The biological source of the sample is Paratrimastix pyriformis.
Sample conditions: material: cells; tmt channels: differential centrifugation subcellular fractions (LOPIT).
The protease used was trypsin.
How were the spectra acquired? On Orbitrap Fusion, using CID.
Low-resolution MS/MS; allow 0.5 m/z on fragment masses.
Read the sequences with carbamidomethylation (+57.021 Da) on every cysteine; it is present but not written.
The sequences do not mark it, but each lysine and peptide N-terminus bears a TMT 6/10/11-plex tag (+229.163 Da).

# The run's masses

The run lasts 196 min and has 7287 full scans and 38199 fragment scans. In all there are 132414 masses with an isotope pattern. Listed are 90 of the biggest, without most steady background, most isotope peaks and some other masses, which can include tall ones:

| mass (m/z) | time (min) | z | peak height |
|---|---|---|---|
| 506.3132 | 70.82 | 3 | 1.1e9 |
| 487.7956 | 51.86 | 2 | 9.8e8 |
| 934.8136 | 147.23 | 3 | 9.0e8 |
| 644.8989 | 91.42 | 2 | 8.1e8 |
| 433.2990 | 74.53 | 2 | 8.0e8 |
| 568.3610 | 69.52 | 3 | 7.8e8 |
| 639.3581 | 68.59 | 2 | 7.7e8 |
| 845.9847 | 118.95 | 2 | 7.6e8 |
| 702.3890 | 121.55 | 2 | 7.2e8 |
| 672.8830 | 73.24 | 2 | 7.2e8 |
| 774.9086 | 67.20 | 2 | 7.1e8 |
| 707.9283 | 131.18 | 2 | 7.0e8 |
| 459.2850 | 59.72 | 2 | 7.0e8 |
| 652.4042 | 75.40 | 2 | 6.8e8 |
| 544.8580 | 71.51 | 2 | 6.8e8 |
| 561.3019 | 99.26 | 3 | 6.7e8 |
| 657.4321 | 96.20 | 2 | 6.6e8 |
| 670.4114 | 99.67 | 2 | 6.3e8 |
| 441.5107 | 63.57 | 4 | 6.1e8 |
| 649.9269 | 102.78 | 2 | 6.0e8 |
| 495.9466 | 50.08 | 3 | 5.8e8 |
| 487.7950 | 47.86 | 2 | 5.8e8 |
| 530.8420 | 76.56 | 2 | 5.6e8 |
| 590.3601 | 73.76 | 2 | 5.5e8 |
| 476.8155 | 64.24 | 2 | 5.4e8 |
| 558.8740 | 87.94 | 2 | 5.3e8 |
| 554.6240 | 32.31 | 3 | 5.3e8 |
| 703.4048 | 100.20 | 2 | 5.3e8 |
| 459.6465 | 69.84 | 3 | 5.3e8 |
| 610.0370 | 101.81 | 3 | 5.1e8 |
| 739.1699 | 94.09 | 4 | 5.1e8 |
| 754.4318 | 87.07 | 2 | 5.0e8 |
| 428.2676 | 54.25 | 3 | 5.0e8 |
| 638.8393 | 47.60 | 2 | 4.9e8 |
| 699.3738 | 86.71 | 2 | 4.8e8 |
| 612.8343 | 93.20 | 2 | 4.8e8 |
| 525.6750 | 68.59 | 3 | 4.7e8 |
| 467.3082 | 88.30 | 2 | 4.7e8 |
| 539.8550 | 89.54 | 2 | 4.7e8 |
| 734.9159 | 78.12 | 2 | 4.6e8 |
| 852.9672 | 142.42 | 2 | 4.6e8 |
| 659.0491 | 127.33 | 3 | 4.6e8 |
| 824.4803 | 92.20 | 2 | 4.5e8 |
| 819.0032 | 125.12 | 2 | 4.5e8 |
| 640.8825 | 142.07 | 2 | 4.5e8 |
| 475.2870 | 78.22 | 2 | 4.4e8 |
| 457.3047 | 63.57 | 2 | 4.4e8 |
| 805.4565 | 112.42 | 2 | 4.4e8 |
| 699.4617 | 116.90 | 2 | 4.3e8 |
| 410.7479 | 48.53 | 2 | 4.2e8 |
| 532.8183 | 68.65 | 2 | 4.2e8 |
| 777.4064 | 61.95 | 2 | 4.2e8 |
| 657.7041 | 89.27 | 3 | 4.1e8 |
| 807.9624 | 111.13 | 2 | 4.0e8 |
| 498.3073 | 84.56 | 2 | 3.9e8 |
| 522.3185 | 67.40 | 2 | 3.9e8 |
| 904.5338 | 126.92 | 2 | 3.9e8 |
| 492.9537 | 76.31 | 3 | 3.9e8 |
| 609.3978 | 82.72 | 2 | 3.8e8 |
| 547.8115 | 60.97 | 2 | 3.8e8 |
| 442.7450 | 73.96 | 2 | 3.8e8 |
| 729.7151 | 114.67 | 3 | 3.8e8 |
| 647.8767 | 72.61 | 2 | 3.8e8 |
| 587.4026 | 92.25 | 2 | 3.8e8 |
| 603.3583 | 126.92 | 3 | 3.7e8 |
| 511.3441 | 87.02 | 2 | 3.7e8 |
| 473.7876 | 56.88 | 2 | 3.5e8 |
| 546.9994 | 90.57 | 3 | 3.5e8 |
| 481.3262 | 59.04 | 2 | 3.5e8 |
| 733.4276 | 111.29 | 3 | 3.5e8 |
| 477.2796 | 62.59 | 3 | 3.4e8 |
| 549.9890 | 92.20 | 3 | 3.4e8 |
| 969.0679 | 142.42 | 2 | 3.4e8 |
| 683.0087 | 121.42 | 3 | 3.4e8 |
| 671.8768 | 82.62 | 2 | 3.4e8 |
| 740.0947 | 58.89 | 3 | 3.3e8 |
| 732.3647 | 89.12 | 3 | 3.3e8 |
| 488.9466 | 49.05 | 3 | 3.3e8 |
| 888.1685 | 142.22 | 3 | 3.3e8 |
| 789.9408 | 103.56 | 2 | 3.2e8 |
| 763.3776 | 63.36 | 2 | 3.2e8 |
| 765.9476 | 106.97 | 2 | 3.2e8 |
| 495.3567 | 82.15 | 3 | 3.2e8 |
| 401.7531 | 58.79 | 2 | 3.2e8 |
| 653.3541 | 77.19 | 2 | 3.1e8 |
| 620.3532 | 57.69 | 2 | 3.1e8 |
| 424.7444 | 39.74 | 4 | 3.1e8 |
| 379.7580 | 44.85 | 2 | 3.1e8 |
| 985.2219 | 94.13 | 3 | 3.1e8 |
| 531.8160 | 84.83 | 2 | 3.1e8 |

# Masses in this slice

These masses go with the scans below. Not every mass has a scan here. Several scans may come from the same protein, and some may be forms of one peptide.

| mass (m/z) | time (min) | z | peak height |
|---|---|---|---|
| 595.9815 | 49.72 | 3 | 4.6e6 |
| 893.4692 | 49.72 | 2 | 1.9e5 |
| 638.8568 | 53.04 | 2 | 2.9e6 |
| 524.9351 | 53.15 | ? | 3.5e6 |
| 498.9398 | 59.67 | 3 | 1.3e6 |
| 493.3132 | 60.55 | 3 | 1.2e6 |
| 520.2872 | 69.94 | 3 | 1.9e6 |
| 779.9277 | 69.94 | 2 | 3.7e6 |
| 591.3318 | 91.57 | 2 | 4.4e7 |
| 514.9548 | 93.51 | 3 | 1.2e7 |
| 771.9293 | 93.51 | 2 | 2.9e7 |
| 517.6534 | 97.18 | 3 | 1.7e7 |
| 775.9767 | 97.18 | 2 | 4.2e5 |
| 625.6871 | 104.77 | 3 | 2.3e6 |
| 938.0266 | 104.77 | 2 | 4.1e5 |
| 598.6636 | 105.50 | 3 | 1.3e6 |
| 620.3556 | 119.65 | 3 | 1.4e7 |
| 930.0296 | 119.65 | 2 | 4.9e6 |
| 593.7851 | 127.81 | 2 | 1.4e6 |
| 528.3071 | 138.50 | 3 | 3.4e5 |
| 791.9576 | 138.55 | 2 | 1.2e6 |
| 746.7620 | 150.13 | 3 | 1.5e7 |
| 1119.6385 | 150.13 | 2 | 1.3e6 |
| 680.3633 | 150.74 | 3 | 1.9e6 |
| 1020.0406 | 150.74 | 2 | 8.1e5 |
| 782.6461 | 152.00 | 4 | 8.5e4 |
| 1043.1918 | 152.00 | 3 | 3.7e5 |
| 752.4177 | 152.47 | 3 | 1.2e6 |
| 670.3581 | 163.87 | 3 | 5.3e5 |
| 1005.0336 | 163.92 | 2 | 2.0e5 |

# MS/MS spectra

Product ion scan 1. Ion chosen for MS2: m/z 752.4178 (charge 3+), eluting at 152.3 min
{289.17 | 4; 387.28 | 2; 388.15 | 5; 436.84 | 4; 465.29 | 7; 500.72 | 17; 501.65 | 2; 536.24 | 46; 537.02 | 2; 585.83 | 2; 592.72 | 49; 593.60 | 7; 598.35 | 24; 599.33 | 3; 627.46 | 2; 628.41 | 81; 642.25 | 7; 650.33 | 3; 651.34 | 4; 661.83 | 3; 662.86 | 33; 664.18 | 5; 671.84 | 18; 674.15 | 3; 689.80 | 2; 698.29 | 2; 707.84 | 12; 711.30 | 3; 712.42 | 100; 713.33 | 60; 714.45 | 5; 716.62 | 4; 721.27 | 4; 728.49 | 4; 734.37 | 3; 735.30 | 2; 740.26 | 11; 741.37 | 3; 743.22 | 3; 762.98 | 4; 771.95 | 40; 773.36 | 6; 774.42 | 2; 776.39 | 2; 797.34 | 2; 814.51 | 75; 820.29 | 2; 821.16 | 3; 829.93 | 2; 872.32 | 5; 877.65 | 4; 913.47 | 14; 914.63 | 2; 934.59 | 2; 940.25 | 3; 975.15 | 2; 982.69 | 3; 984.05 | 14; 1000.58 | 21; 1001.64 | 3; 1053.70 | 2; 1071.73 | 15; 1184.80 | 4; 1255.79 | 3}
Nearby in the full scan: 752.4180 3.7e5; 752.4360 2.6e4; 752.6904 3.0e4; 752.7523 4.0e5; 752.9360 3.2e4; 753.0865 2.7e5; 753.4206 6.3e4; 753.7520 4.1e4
Assignments:
289.17  y2
388.15  y3
500.72  y9++ or b9++
536.24  y10++ or b10++
592.72  y11++ or b11++
598.35  y5
599.33  y5 M+1
628.41  y12++ or b12++
662.86  b13-H2O++
671.84  b13++
712.42  b14-H2O++
771.95  b15++
773.36  b6
774.42  b6 M+1
814.51  y7
872.32  b7
913.47  y8
914.63  y8 M+1
984.05  b19++
1000.58  y9 or b9
1071.73  y10 or b10
Top hit: GCVGAVVGAALASVTDPIVNR 0.99
Protein: Membrane carrier 4 (PAPYR_9238, M4QWA2)

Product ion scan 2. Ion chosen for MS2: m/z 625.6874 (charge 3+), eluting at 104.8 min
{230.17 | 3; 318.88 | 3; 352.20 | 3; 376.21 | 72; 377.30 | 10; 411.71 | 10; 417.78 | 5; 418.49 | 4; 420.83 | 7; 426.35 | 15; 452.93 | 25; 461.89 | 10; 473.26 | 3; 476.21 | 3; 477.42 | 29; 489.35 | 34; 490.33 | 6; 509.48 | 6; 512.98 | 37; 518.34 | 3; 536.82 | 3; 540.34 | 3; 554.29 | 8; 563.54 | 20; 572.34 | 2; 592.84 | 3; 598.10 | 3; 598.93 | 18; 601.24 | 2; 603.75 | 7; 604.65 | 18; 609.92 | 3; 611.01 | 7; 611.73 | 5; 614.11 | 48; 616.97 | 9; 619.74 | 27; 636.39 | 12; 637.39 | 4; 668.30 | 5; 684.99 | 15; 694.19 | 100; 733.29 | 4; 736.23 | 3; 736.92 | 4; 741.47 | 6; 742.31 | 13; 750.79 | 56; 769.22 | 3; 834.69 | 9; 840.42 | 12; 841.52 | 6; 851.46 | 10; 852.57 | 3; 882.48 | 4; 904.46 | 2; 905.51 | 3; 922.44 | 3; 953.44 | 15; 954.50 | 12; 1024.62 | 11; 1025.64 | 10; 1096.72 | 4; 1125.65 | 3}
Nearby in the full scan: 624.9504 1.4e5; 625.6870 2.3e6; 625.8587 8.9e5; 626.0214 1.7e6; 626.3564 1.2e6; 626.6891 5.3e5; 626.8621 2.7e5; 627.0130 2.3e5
Assignments:
376.21  y1
377.30  y1 M+1
426.35  y5++
452.93  y6-H2O++
461.89  y6++
477.42  b6++
489.35  y2
490.33  y2 M+1
512.98  b7++
518.34  y7++
540.34  b2
554.29  y8++ or b8-H2O++
563.54  b8++
604.65  y9++
619.74  precursor-H2O+++
636.39  y3
637.39  y3 M+1
668.30  b3
684.99  b10-H2O++
694.19  b10++
742.31  y11++
750.79  b11++
840.42  b5
841.52  b5 M+1
851.46  y5
852.57  y5 M+1
904.46  y6-H2O
905.51  y6-NH3
922.44  y6
953.44  b6
1024.62  b7
1125.65  b8
Top hit: YFQTALATNM(ox)IK 0.99
Protein: Membrane carrier 4 (PAPYR_9238, M4QWA2)

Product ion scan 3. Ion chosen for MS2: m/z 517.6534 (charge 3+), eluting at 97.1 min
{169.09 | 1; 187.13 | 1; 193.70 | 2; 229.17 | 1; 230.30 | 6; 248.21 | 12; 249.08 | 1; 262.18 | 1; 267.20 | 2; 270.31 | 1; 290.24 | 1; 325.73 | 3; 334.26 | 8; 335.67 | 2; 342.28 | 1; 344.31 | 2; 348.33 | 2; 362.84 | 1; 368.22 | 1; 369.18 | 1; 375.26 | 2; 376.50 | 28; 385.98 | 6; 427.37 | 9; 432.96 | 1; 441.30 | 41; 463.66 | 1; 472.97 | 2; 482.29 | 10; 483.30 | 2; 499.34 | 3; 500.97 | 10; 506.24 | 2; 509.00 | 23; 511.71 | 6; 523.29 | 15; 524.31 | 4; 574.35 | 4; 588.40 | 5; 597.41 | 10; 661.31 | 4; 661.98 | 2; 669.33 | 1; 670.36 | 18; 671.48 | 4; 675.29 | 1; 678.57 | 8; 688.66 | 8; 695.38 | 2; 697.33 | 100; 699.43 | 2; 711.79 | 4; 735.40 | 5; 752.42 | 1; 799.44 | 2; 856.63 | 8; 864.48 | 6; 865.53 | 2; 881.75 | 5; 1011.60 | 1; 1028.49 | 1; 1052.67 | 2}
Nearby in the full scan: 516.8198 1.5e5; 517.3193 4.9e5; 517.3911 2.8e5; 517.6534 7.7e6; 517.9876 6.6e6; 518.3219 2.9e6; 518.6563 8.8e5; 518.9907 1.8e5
Assignments:
348.33  b4++
376.50  y1
441.30  b6++
482.29  b2-NH3
483.30  b2-NH3 M+1
499.34  b2
511.71  precursor-H2O+++
523.29  y2
524.31  y2 M+1
574.35  y8-H2O++
588.40  b8++
670.36  y3
671.48  y3 M+1
678.57  b4-NH3
856.63  y5
864.48  b6-NH3
865.53  b6-NH3 M+1
881.75  b6
Top hit: RLPVGEFFK 0.99
Protein: Membrane carrier 4 (PAPYR_9238, M4QWA2)

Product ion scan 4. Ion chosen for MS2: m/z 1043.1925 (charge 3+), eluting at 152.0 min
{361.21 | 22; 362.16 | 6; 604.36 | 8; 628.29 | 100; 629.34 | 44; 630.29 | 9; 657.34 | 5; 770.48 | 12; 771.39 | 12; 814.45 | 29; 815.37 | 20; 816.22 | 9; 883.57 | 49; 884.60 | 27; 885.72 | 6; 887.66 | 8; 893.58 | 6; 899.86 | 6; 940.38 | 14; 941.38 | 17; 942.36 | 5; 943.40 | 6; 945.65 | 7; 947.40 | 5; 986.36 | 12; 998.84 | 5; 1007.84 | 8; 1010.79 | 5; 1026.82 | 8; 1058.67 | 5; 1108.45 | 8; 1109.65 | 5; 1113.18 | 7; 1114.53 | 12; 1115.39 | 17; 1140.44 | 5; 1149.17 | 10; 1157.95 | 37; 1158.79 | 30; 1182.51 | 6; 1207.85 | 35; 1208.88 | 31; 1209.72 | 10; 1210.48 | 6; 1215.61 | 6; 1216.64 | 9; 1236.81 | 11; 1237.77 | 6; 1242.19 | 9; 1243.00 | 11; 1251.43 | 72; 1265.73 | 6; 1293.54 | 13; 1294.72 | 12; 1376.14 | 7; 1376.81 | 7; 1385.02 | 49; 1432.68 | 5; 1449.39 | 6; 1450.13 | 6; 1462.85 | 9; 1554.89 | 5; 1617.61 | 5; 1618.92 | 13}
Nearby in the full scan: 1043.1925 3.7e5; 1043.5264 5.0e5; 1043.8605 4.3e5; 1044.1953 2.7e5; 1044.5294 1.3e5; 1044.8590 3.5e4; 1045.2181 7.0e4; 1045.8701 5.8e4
Assignments:
361.21  y3
362.16  y3 M+1
628.29  y6
629.34  y6 M+1
657.34  b4
770.48  b5
814.45  y7
815.37  y7 M+1
883.57  b6
884.60  b6 M+1
943.40  y8
1007.84  b18++
1114.53  y10
1157.95  b21++
1207.85  b10
1208.88  b10 M+1
1215.61  y11
1293.54  y25++
Top hit: LQADLLGPAVGSDSLDMTGNEWPAVEGR 0.90
Protein: Tubulin-tyrosine ligase (PAPYR_4157, A0ABQ8UKM7)

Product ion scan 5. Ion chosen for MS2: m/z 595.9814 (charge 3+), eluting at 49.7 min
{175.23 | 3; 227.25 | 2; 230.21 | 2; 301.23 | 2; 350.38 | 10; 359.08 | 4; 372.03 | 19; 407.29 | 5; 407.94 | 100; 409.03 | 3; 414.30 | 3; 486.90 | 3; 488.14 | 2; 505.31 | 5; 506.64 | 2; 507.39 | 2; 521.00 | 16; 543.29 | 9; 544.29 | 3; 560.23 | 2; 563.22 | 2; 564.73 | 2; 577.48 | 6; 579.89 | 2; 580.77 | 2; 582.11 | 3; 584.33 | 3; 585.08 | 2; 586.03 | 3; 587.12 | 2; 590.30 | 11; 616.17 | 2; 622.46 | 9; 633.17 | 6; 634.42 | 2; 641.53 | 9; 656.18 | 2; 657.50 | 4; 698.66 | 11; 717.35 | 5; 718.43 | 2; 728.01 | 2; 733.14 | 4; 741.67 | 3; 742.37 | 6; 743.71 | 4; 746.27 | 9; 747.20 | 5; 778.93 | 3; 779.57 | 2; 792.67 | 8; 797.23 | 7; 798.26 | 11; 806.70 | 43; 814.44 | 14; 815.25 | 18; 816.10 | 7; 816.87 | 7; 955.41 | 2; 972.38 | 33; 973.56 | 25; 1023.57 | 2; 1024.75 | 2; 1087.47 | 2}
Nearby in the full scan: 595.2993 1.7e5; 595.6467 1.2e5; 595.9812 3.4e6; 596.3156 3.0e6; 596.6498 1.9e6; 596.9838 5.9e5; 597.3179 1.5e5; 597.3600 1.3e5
Assignments:
301.23  b1
350.38  b4++
407.94  b5++
414.30  b2
486.90  y8++
505.31  y4
521.00  b7++
543.29  b3
577.48  b8++
590.30  precursor-H2O+++
622.46  y10++
633.17  y5
641.53  b9++
698.66  b10++
746.27  y6
747.20  y6 M+1
806.70  b12++
814.44  b5
972.38  y8
973.56  y8 M+1
1087.47  y9
Top hit: ALERDPELQNSER 0.99
Protein: Tubulin-tyrosine ligase (PAPYR_4157, A0ABQ8UKM7)

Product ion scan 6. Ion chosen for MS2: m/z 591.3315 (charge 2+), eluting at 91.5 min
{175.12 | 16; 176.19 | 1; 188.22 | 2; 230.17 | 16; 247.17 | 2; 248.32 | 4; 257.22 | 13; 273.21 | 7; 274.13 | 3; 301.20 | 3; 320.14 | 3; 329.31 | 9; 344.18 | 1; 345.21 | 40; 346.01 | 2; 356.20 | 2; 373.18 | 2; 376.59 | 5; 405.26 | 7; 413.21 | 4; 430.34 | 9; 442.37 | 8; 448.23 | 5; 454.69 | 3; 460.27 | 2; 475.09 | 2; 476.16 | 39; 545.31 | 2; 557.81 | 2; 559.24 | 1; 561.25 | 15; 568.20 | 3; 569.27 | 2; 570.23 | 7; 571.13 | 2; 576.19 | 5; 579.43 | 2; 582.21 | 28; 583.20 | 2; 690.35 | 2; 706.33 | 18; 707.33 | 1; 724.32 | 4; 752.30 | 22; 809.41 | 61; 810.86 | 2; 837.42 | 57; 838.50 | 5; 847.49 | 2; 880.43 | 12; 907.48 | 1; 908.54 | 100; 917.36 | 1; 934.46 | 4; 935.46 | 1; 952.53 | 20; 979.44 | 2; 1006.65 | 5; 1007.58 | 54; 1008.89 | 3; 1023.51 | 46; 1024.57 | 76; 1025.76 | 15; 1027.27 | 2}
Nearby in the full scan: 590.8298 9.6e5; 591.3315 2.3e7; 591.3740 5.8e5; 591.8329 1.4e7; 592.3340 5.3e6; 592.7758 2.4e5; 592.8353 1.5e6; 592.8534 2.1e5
Assignments:
175.12  y1
257.22  y2-NH3
345.21  b1
413.21  y4-NH3
430.34  y4
448.23  a2
476.16  b2
561.25  a3
582.21  precursor-H2O++
706.33  y6
707.33  y6 M+1
724.32  a4
752.30  b4
809.41  b5
837.42  y7
838.50  y7 M+1
880.43  a6
908.54  b6
1007.58  b7
Top hit: DMLYGVVR 0.99
Protein: Membrane carrier 4 (PAPYR_9238, M4QWA2)

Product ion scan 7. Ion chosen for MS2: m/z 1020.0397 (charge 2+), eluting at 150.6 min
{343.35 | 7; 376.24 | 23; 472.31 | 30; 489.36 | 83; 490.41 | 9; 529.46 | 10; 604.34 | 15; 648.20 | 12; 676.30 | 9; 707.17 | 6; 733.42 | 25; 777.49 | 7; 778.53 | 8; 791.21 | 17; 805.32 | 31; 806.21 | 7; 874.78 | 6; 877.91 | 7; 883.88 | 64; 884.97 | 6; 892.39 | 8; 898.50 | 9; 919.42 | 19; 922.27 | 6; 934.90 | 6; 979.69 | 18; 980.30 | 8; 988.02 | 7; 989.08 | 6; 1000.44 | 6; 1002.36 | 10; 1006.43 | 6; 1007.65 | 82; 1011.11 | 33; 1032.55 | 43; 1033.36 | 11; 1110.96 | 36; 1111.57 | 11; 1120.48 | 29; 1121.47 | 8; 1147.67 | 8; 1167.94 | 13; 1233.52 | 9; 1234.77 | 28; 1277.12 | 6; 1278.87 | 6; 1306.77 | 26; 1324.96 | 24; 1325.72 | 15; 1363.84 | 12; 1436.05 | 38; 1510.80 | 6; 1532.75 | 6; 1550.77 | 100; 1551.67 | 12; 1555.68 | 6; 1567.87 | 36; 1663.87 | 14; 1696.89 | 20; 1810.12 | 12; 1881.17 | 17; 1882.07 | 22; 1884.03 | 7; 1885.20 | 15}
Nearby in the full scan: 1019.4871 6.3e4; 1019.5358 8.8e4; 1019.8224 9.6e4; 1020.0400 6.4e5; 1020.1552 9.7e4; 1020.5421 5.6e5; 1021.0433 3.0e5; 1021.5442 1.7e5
Assignments:
343.35  b1
376.24  y1
472.31  b2
489.36  y2
490.41  y2 M+1
529.46  b3
604.34  y3
676.30  b4
733.42  y4
777.49  a5
805.32  b5
806.21  b5 M+1
892.39  b6
919.42  y5
1007.65  b7
1011.11  precursor-H2O++
1032.55  y6
1033.36  y6 M+1
1120.48  b8
1121.47  b8 M+1
1147.67  y7
1234.77  y8
1306.77  b9
1363.84  y9
1510.80  y10
1532.75  b11-H2O
1550.77  b11
1551.67  b11 M+1
1567.87  y11
1663.87  b12
1696.89  y12
Top hit: LEGFESDLWEDLK 0.99
Protein: Tubulin-tyrosine ligase (PAPYR_4157, A0ABQ8UKM7)

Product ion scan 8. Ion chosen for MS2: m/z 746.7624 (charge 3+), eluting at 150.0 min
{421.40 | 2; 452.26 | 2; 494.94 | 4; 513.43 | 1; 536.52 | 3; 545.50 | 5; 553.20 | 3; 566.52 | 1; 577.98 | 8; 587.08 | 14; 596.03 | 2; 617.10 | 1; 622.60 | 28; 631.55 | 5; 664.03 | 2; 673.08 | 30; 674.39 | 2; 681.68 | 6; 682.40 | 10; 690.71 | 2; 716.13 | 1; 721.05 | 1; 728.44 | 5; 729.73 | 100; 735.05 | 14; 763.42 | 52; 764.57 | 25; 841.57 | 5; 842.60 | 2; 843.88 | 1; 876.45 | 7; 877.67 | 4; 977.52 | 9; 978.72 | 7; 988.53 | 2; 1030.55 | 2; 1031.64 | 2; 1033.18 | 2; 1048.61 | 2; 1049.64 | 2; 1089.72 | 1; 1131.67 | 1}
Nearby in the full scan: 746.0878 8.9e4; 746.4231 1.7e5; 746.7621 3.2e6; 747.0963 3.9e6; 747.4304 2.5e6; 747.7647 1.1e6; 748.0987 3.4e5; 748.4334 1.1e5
Assignments:
536.52  b9-H2O++
545.50  b9++
553.20  y4
587.08  b10-H2O++
622.60  b11-H2O++
631.55  b11++
673.08  b12-H2O++
728.44  b6
729.73  b13-H2O++
763.42  y6
764.57  y6 M+1
841.57  b7
842.60  b7 M+1
876.45  y7
977.52  y8
1048.61  y9
1049.64  y9 M+1
Top hit: GLISGAIFTTATLPITNYR 0.99
Protein: Membrane carrier 4 (PAPYR_9238, M4QWA2)

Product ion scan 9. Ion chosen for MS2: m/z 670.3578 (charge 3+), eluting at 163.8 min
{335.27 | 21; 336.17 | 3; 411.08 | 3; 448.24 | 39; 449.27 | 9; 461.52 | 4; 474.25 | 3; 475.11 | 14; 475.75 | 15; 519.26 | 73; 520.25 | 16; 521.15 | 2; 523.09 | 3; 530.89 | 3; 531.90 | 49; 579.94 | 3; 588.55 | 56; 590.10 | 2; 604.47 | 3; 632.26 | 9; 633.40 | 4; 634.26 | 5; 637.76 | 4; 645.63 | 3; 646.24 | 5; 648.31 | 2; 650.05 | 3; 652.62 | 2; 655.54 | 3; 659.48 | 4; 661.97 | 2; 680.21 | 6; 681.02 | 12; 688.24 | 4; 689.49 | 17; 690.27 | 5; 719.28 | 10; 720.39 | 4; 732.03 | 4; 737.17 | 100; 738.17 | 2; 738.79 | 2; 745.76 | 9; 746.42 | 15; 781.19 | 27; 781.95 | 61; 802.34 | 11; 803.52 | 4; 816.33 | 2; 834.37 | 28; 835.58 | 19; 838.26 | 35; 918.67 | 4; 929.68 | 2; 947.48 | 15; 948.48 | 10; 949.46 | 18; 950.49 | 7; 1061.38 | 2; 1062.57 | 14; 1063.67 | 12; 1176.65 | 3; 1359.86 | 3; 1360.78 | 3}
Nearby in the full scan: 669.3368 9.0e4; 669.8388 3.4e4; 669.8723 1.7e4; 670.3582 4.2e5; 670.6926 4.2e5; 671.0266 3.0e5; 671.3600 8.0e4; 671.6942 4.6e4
Assignments:
335.27  y2
448.24  y3
449.27  y3 M+1
474.25  y8++
519.26  y4
520.25  y4 M+1
530.89  y9++
531.90  b7++
588.55  b8++
604.47  y10++
632.26  y5
633.40  y5 M+1
688.24  b4
689.49  b10++
719.28  y6
720.39  y6 M+1
737.17  b11-H2O++
745.76  b11++
781.19  b12++
802.34  b5
803.52  b5 M+1
834.37  y7
838.26  b13++
947.48  y8
948.48  y8 M+1
949.46  b6
950.49  b6 M+1
1062.57  b7
Top hit: TDIENFLIDSIALCR 0.99
Protein: Uncharacterized protein (PAPYR_9643, A0ABQ8UAH4)

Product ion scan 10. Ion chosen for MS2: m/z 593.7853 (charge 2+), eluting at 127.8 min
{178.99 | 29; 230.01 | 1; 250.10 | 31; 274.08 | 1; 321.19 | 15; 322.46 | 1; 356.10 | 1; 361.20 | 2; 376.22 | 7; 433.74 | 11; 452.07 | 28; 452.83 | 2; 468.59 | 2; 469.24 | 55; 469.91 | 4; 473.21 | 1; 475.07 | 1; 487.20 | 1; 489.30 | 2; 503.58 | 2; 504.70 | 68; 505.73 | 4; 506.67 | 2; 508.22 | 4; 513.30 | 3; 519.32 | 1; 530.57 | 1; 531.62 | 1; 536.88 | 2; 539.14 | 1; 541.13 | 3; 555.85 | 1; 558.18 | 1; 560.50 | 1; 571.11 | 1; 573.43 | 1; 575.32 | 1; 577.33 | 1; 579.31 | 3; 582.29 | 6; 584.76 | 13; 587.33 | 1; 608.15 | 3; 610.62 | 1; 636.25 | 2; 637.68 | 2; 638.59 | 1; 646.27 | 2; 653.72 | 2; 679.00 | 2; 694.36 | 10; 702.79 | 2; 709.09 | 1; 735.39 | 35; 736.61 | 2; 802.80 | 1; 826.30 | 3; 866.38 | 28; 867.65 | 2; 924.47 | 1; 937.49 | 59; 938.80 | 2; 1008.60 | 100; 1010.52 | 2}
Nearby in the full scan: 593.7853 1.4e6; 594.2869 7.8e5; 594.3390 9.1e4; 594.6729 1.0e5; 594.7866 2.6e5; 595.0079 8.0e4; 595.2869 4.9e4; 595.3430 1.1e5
Assignments:
178.99  y1
250.10  y2
321.19  y3
452.07  y4
508.22  b2
579.31  b3
584.76  precursor-H2O++
608.15  y6
636.25  b4
735.39  b5
826.30  y8
866.38  b6
937.49  b7
1008.60  b8
Top hit: MFAGVMAAC 0.99
Protein: Membrane carrier 4 (PAPYR_9238, M4QWA2)

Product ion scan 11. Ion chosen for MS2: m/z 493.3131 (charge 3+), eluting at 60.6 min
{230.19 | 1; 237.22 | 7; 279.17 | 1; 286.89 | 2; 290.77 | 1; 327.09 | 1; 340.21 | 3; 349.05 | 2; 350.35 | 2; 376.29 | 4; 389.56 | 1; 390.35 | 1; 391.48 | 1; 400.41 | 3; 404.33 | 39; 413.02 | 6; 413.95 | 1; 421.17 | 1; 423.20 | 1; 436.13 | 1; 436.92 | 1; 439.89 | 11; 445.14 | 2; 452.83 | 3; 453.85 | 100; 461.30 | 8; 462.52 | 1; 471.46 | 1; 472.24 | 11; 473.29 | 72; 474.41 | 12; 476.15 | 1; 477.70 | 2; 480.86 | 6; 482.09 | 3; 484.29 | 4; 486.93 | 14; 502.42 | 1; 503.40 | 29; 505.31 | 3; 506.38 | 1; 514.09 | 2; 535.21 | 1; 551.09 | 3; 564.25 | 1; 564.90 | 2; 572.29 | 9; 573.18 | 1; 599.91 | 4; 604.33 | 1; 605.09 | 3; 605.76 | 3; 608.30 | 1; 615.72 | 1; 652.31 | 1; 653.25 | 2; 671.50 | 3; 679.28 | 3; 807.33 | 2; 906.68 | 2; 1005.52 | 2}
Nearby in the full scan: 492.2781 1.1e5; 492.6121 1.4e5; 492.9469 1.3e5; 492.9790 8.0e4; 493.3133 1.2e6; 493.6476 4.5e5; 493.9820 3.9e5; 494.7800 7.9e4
Assignments:
237.22  y2++
340.21  b4++
376.29  y1
400.41  y5++
404.33  b5++
453.85  b6++
473.29  y2
474.41  y2 M+1
503.40  b7++
572.29  y3
573.18  y3 M+1
671.50  y4
679.28  b4
906.68  b6
Top hit: HQLAQVVPK 0.99
Protein: Tubulin-tyrosine ligase (PAPYR_4157, A0ABQ8UKM7)

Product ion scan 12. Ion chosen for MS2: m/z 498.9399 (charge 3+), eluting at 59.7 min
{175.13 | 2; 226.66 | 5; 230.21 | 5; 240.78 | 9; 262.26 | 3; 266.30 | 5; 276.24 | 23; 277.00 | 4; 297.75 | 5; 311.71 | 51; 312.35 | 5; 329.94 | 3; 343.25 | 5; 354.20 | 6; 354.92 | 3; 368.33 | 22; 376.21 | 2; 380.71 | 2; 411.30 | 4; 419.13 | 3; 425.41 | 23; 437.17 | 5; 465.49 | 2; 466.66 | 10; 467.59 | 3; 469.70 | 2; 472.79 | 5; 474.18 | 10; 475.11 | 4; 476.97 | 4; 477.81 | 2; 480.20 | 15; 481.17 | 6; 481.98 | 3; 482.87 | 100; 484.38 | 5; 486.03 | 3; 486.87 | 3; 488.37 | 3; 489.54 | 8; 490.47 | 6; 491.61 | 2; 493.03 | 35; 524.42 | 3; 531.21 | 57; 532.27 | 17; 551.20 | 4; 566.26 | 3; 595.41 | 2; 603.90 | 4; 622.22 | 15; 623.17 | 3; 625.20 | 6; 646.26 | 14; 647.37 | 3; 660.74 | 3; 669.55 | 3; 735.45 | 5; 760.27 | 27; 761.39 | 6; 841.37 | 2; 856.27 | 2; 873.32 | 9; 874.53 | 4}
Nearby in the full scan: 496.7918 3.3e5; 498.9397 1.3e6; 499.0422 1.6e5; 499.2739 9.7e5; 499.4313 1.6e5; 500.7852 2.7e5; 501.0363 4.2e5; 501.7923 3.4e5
Assignments:
175.13  y1
240.78  b2++
276.24  b3++
311.71  b4++
343.25  b1
368.33  b5++
380.71  y6++
425.41  b6++
437.17  y7++
472.79  y8++
474.18  b7-NH3++ or b7-H2O++
480.20  b2
481.17  b2 M+1
482.87  b7++
493.03  precursor-H2O+++
531.21  y4
532.27  y4 M+1
551.20  b3
595.41  b9++
622.22  b4
623.17  b4 M+1
646.26  y5
647.37  y5 M+1
660.74  b10++
735.45  b5
760.27  y6
761.39  y6 M+1
873.32  y7
Top hit: LHAALNDPQMR 0.99
Protein: Tubulin-tyrosine ligase (PAPYR_4157, A0ABQ8UKM7)

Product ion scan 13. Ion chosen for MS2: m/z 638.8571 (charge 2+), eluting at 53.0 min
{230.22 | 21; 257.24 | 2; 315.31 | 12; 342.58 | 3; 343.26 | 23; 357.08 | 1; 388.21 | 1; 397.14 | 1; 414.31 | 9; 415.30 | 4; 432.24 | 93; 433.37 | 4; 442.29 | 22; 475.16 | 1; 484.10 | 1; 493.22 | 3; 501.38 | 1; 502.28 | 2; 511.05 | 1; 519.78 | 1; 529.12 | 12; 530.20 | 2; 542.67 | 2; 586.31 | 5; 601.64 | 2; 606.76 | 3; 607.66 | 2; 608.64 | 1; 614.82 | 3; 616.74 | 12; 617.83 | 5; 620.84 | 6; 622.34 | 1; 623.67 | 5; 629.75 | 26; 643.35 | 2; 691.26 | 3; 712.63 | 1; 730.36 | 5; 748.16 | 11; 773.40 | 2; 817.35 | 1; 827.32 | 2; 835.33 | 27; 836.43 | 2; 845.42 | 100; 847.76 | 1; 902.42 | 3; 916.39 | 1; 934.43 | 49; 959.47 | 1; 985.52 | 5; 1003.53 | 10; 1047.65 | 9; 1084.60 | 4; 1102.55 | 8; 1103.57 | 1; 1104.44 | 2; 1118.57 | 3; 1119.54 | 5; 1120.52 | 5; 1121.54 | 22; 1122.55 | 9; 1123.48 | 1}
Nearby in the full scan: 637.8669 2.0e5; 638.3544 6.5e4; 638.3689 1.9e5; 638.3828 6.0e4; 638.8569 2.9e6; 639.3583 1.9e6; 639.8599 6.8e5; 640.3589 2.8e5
Assignments:
257.24  y2-NH3
315.31  a1
343.26  b1
414.31  a2
432.24  y4
433.37  y4 M+1
442.29  b2
529.12  b3 or y5-H2O
586.31  b4
629.75  precursor-H2O++
643.35  b5
691.26  y7
748.16  y8
835.33  y9
836.43  y9 M+1
845.42  b7
902.42  b8
934.43  y10
985.52  b9-H2O
1003.53  b9
1084.60  b10-H2O
1102.55  b10
1103.57  b10 M+1
Top hit: IVSGGSDGTVR 0.99
Protein: WD40 repeat-containing protein SMU1 (PAPYR_6118, A0ABQ8UKC7)

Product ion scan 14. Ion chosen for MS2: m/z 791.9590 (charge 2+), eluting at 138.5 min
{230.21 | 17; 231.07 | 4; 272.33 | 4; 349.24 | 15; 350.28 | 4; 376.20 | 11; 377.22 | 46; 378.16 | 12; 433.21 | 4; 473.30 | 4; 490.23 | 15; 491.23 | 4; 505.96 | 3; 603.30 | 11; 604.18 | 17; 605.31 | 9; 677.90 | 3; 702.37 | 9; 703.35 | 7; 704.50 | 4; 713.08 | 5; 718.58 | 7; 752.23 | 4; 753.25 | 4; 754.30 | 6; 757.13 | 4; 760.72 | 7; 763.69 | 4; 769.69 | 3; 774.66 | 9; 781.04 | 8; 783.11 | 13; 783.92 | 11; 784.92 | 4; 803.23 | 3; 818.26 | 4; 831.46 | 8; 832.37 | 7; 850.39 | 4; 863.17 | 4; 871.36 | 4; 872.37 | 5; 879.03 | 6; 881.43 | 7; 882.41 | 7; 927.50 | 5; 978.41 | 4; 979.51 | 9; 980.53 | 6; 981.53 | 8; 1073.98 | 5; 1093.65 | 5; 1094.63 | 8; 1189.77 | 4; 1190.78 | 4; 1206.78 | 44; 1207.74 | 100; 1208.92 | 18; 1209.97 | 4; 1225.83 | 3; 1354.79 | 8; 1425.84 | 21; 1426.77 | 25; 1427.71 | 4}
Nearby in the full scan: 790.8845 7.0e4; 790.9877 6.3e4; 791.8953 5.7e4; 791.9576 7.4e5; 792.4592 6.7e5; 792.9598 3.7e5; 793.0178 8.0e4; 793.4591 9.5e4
Assignments:
349.24  a1
376.20  y1
377.22  b1
378.16  b1 M+1
473.30  y2-NH3
490.23  y2
491.23  y2 M+1
603.30  y3
604.18  y8++
605.31  b3
702.37  y4
752.23  b4
783.11  precursor-H2O++
831.46  y5
881.43  b5
1093.65  b7
1206.78  y8
1207.74  b8
1208.92  b8 M+1
Top hit: FPMFEVLNK 0.99
Protein: Membrane carrier 4 (PAPYR_9238, M4QWA2)

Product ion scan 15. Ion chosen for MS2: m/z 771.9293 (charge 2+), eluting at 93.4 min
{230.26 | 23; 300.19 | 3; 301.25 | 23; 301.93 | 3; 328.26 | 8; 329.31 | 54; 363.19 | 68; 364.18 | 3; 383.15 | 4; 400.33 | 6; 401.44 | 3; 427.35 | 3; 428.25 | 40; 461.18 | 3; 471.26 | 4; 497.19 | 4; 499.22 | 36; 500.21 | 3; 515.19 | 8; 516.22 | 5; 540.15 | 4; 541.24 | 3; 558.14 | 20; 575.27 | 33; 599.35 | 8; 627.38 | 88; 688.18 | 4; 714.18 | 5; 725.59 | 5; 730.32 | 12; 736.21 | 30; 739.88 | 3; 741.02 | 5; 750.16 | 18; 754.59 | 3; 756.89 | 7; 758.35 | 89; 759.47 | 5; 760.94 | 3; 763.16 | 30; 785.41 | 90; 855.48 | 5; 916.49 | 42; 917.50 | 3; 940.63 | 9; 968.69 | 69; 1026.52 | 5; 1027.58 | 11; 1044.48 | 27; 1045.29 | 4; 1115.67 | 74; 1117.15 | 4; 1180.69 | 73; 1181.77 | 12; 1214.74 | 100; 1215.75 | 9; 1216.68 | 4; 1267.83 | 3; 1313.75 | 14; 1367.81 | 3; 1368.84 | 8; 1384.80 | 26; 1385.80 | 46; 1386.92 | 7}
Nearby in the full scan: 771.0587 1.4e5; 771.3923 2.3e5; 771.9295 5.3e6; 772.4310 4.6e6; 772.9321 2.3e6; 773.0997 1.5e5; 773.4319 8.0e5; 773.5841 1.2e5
Assignments:
301.25  a1
329.31  b1
363.19  y3
364.18  y3 M+1
400.33  a2
428.25  b2
461.18  y4-NH3
471.26  a3
499.22  b3
500.21  b3 M+1
558.14  y10++ or y5-NH3
575.27  y5
627.38  b4
730.32  a5
758.35  b5
759.47  b5 M+1
763.16  precursor-H2O++
785.41  y7
855.48  b6
916.49  y8
917.50  y8 M+1
940.63  a7
968.69  b7
1026.52  y9-H2O
1027.58  y9-NH3
1044.48  y9
1045.29  y9 M+1
1115.67  y10
1180.69  b9
1181.77  b9 M+1
1214.74  y11
1215.75  y11 M+1
1267.83  b10
1368.84  b11
Top hit: VVAQMPLPDSTR 0.99
Protein: Membrane carrier 4 (PAPYR_9238, M4QWA2)

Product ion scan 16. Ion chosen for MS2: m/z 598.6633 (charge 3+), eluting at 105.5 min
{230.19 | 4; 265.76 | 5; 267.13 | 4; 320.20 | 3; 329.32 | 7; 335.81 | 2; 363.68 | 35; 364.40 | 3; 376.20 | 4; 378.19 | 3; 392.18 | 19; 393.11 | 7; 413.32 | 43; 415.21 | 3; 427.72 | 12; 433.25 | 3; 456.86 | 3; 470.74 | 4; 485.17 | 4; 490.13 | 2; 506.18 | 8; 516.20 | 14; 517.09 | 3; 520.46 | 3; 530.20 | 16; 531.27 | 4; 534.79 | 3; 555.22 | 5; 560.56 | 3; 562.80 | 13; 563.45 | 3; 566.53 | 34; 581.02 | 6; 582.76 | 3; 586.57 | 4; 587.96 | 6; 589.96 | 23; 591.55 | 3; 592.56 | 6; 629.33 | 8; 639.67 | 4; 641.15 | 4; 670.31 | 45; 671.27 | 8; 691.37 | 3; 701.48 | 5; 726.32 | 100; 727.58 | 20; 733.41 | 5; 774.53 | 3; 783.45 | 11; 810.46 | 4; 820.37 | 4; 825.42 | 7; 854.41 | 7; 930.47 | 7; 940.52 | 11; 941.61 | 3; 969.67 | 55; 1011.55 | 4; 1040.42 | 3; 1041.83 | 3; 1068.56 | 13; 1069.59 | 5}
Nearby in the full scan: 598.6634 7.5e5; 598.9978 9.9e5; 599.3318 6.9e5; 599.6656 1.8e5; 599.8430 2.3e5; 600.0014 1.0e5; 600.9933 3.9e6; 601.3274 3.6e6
Assignments:
329.32  b1
363.68  y6++
376.20  y3-NH3
392.18  b5++
413.32  y7++
427.72  b6++
470.74  y8++
506.18  y9++
530.20  y4
531.27  y4 M+1
534.79  b8++
555.22  b3
562.80  y10++
629.33  y5
670.31  b4
671.27  b4 M+1
701.48  b11++
726.32  y6
733.41  y13++
783.45  b5
810.46  b13++
825.42  y7
854.41  b6
940.52  y8
941.61  y8 M+1
969.67  b7
1011.55  y9
1068.56  b8
1069.59  b8 M+1
Top hit: VPEDIADVPVHFAR 0.99
Protein: Tubulin-tyrosine ligase (PAPYR_4157, A0ABQ8UKM7)

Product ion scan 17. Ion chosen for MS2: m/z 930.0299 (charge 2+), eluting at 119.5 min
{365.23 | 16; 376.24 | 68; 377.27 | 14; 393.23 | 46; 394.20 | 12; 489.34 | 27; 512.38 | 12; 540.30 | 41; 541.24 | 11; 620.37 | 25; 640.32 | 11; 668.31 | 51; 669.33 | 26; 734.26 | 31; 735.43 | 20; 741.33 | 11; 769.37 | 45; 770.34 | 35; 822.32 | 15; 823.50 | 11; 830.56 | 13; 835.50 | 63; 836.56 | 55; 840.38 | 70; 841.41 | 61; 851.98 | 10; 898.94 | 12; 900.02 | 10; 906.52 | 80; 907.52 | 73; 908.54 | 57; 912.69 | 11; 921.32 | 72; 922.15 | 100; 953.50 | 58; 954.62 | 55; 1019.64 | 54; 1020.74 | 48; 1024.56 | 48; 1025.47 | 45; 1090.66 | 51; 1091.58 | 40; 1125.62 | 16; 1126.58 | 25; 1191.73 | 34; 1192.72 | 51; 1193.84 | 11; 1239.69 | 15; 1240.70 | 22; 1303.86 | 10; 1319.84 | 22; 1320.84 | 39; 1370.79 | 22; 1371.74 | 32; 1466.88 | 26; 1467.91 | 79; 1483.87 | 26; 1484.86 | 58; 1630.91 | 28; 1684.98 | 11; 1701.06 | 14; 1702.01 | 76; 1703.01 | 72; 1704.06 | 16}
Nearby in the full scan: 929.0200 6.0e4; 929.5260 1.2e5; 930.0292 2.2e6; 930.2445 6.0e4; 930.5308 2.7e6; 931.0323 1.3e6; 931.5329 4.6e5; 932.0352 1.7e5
Relative to scan 2, the neutral mass is about 16.00 Da lighter. The peaks in common include scan 2's b2, b3, b5, b6, b7, b8, y1 and y2. Shifted by that mass: that scan's y3 to 620.37, y5 to 835.50, y6 to 906.52.
Assignments:
365.23  a1
376.24  y1
377.27  y1 M+1
393.23  b1
394.20  b1 M+1
489.34  y2
512.38  a2
540.30  b2
541.24  b2 M+1
620.37  y3
640.32  a3
668.31  b3
669.33  b3 M+1
734.26  y4 or y11++
741.33  a4
769.37  b4
822.32  b5-H2O
835.50  y5
840.38  b5
906.52  y6
921.32  precursor-H2O++
953.50  b6
1019.64  y7
1024.56  b7
1090.66  y8
1091.58  y8 M+1
1125.62  b8
1191.73  y9
1239.69  b9
1319.84  y10
1370.79  b10
1466.88  y11
1483.87  b11
Top hit: YFQTALATNMIK 0.99
Protein: Membrane carrier 4 (PAPYR_9238, M4QWA2)

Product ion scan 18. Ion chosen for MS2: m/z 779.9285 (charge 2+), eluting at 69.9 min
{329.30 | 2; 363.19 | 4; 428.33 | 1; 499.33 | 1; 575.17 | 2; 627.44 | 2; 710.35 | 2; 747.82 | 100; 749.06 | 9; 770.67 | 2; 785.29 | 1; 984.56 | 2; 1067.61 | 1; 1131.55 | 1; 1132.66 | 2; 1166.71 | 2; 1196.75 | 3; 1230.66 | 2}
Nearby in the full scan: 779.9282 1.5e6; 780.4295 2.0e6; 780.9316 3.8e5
Compared with scan 15, this peptide measures about 16.00 Da heavier. Shared peaks include scan 15's b1, b2, b3, b4 and y3. Shifted by that mass: that scan's b7 to 984.56, b9 to 1196.75.
Assignments:
329.30  b1
363.19  y3
428.33  b2
499.33  b3
627.44  b4
984.56  b7
1196.75  b9
Top hit: VVAQM(ox)PLPDSTR 0.90
Protein: Membrane carrier 4 (PAPYR_9238, M4QWA2)

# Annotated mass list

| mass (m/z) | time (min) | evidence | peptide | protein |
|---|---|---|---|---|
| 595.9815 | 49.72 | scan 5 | ALERDPELQNSER | Tubulin-tyrosine ligase (A0ABQ8UKM7) |
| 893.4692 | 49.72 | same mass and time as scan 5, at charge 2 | ALERDPELQNSER | Tubulin-tyrosine ligase (A0ABQ8UKM7) |
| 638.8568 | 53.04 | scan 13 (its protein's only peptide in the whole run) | IVSGGSDGTVR | WD40 repeat-containing protein SMU1 (A0ABQ8UKC7) (rests on one peptide) |
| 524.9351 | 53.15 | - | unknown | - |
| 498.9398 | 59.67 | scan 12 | LHAALNDPQMR | Tubulin-tyrosine ligase (A0ABQ8UKM7) |
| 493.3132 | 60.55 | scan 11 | HQLAQVVPK | Tubulin-tyrosine ligase (A0ABQ8UKM7) |
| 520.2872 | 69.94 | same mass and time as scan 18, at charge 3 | VVAQM(ox)PLPDSTR | Membrane carrier 4 (M4QWA2) |
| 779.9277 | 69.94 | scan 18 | VVAQM(ox)PLPDSTR | Membrane carrier 4 (M4QWA2) |
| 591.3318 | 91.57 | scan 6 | DMLYGVVR | Membrane carrier 4 (M4QWA2) |
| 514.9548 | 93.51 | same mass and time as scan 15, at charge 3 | VVAQMPLPDSTR | Membrane carrier 4 (M4QWA2) |
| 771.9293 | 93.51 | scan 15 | VVAQMPLPDSTR | Membrane carrier 4 (M4QWA2) |
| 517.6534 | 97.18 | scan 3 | RLPVGEFFK | Membrane carrier 4 (M4QWA2) |
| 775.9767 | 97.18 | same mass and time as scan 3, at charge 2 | RLPVGEFFK | Membrane carrier 4 (M4QWA2) |
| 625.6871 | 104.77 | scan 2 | YFQTALATNM(ox)IK | Membrane carrier 4 (M4QWA2) |
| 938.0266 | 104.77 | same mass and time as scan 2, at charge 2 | YFQTALATNM(ox)IK | Membrane carrier 4 (M4QWA2) |
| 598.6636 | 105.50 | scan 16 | VPEDIADVPVHFAR | Tubulin-tyrosine ligase (A0ABQ8UKM7) |
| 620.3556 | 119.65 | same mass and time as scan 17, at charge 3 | YFQTALATNMIK | Membrane carrier 4 (M4QWA2) |
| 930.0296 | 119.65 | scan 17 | YFQTALATNMIK | Membrane carrier 4 (M4QWA2) |
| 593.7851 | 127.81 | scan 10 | MFAGVMAAC | Membrane carrier 4 (M4QWA2) |
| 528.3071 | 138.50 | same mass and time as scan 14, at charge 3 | FPMFEVLNK | Membrane carrier 4 (M4QWA2) |
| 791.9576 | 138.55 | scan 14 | FPMFEVLNK | Membrane carrier 4 (M4QWA2) |
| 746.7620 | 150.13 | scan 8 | GLISGAIFTTATLPITNYR | Membrane carrier 4 (M4QWA2) |
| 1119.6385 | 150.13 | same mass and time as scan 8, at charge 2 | GLISGAIFTTATLPITNYR | Membrane carrier 4 (M4QWA2) |
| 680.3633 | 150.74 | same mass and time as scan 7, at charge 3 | LEGFESDLWEDLK | Tubulin-tyrosine ligase (A0ABQ8UKM7) |
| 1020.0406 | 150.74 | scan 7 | LEGFESDLWEDLK | Tubulin-tyrosine ligase (A0ABQ8UKM7) |
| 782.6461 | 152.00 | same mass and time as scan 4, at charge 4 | LQADLLGPAVGSDSLDMTGNEWPAVEGR | Tubulin-tyrosine ligase (A0ABQ8UKM7) |
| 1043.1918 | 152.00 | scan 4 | LQADLLGPAVGSDSLDMTGNEWPAVEGR | Tubulin-tyrosine ligase (A0ABQ8UKM7) |
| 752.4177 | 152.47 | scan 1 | GCVGAVVGAALASVTDPIVNR | Membrane carrier 4 (M4QWA2) |
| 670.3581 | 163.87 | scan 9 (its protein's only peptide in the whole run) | TDIENFLIDSIALCR | Uncharacterized protein (A0ABQ8UAH4) (rests on one peptide) |
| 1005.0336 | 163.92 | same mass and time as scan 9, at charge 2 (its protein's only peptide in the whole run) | TDIENFLIDSIALCR | Uncharacterized protein (A0ABQ8UAH4) (rests on one peptide) |

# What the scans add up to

- Scans 1, 2, 3, 6, 8, 10, 14, 15, 17 and 18: 8 peptides of Membrane carrier 4 (PAPYR_9238, M4QWA2). These scans cover residues 34-54, 77-128, 153-160, 182-190 and 210-218 of its 268 residues.
- Scans 4, 5, 7, 11, 12 and 16: 6 peptides of Tubulin-tyrosine ligase (PAPYR_4157, A0ABQ8UKM7). These scans cover residues 20-32, 256-268, 539-552, 1509-1519, 1620-1628 and 1832-1859 of its 1956 residues.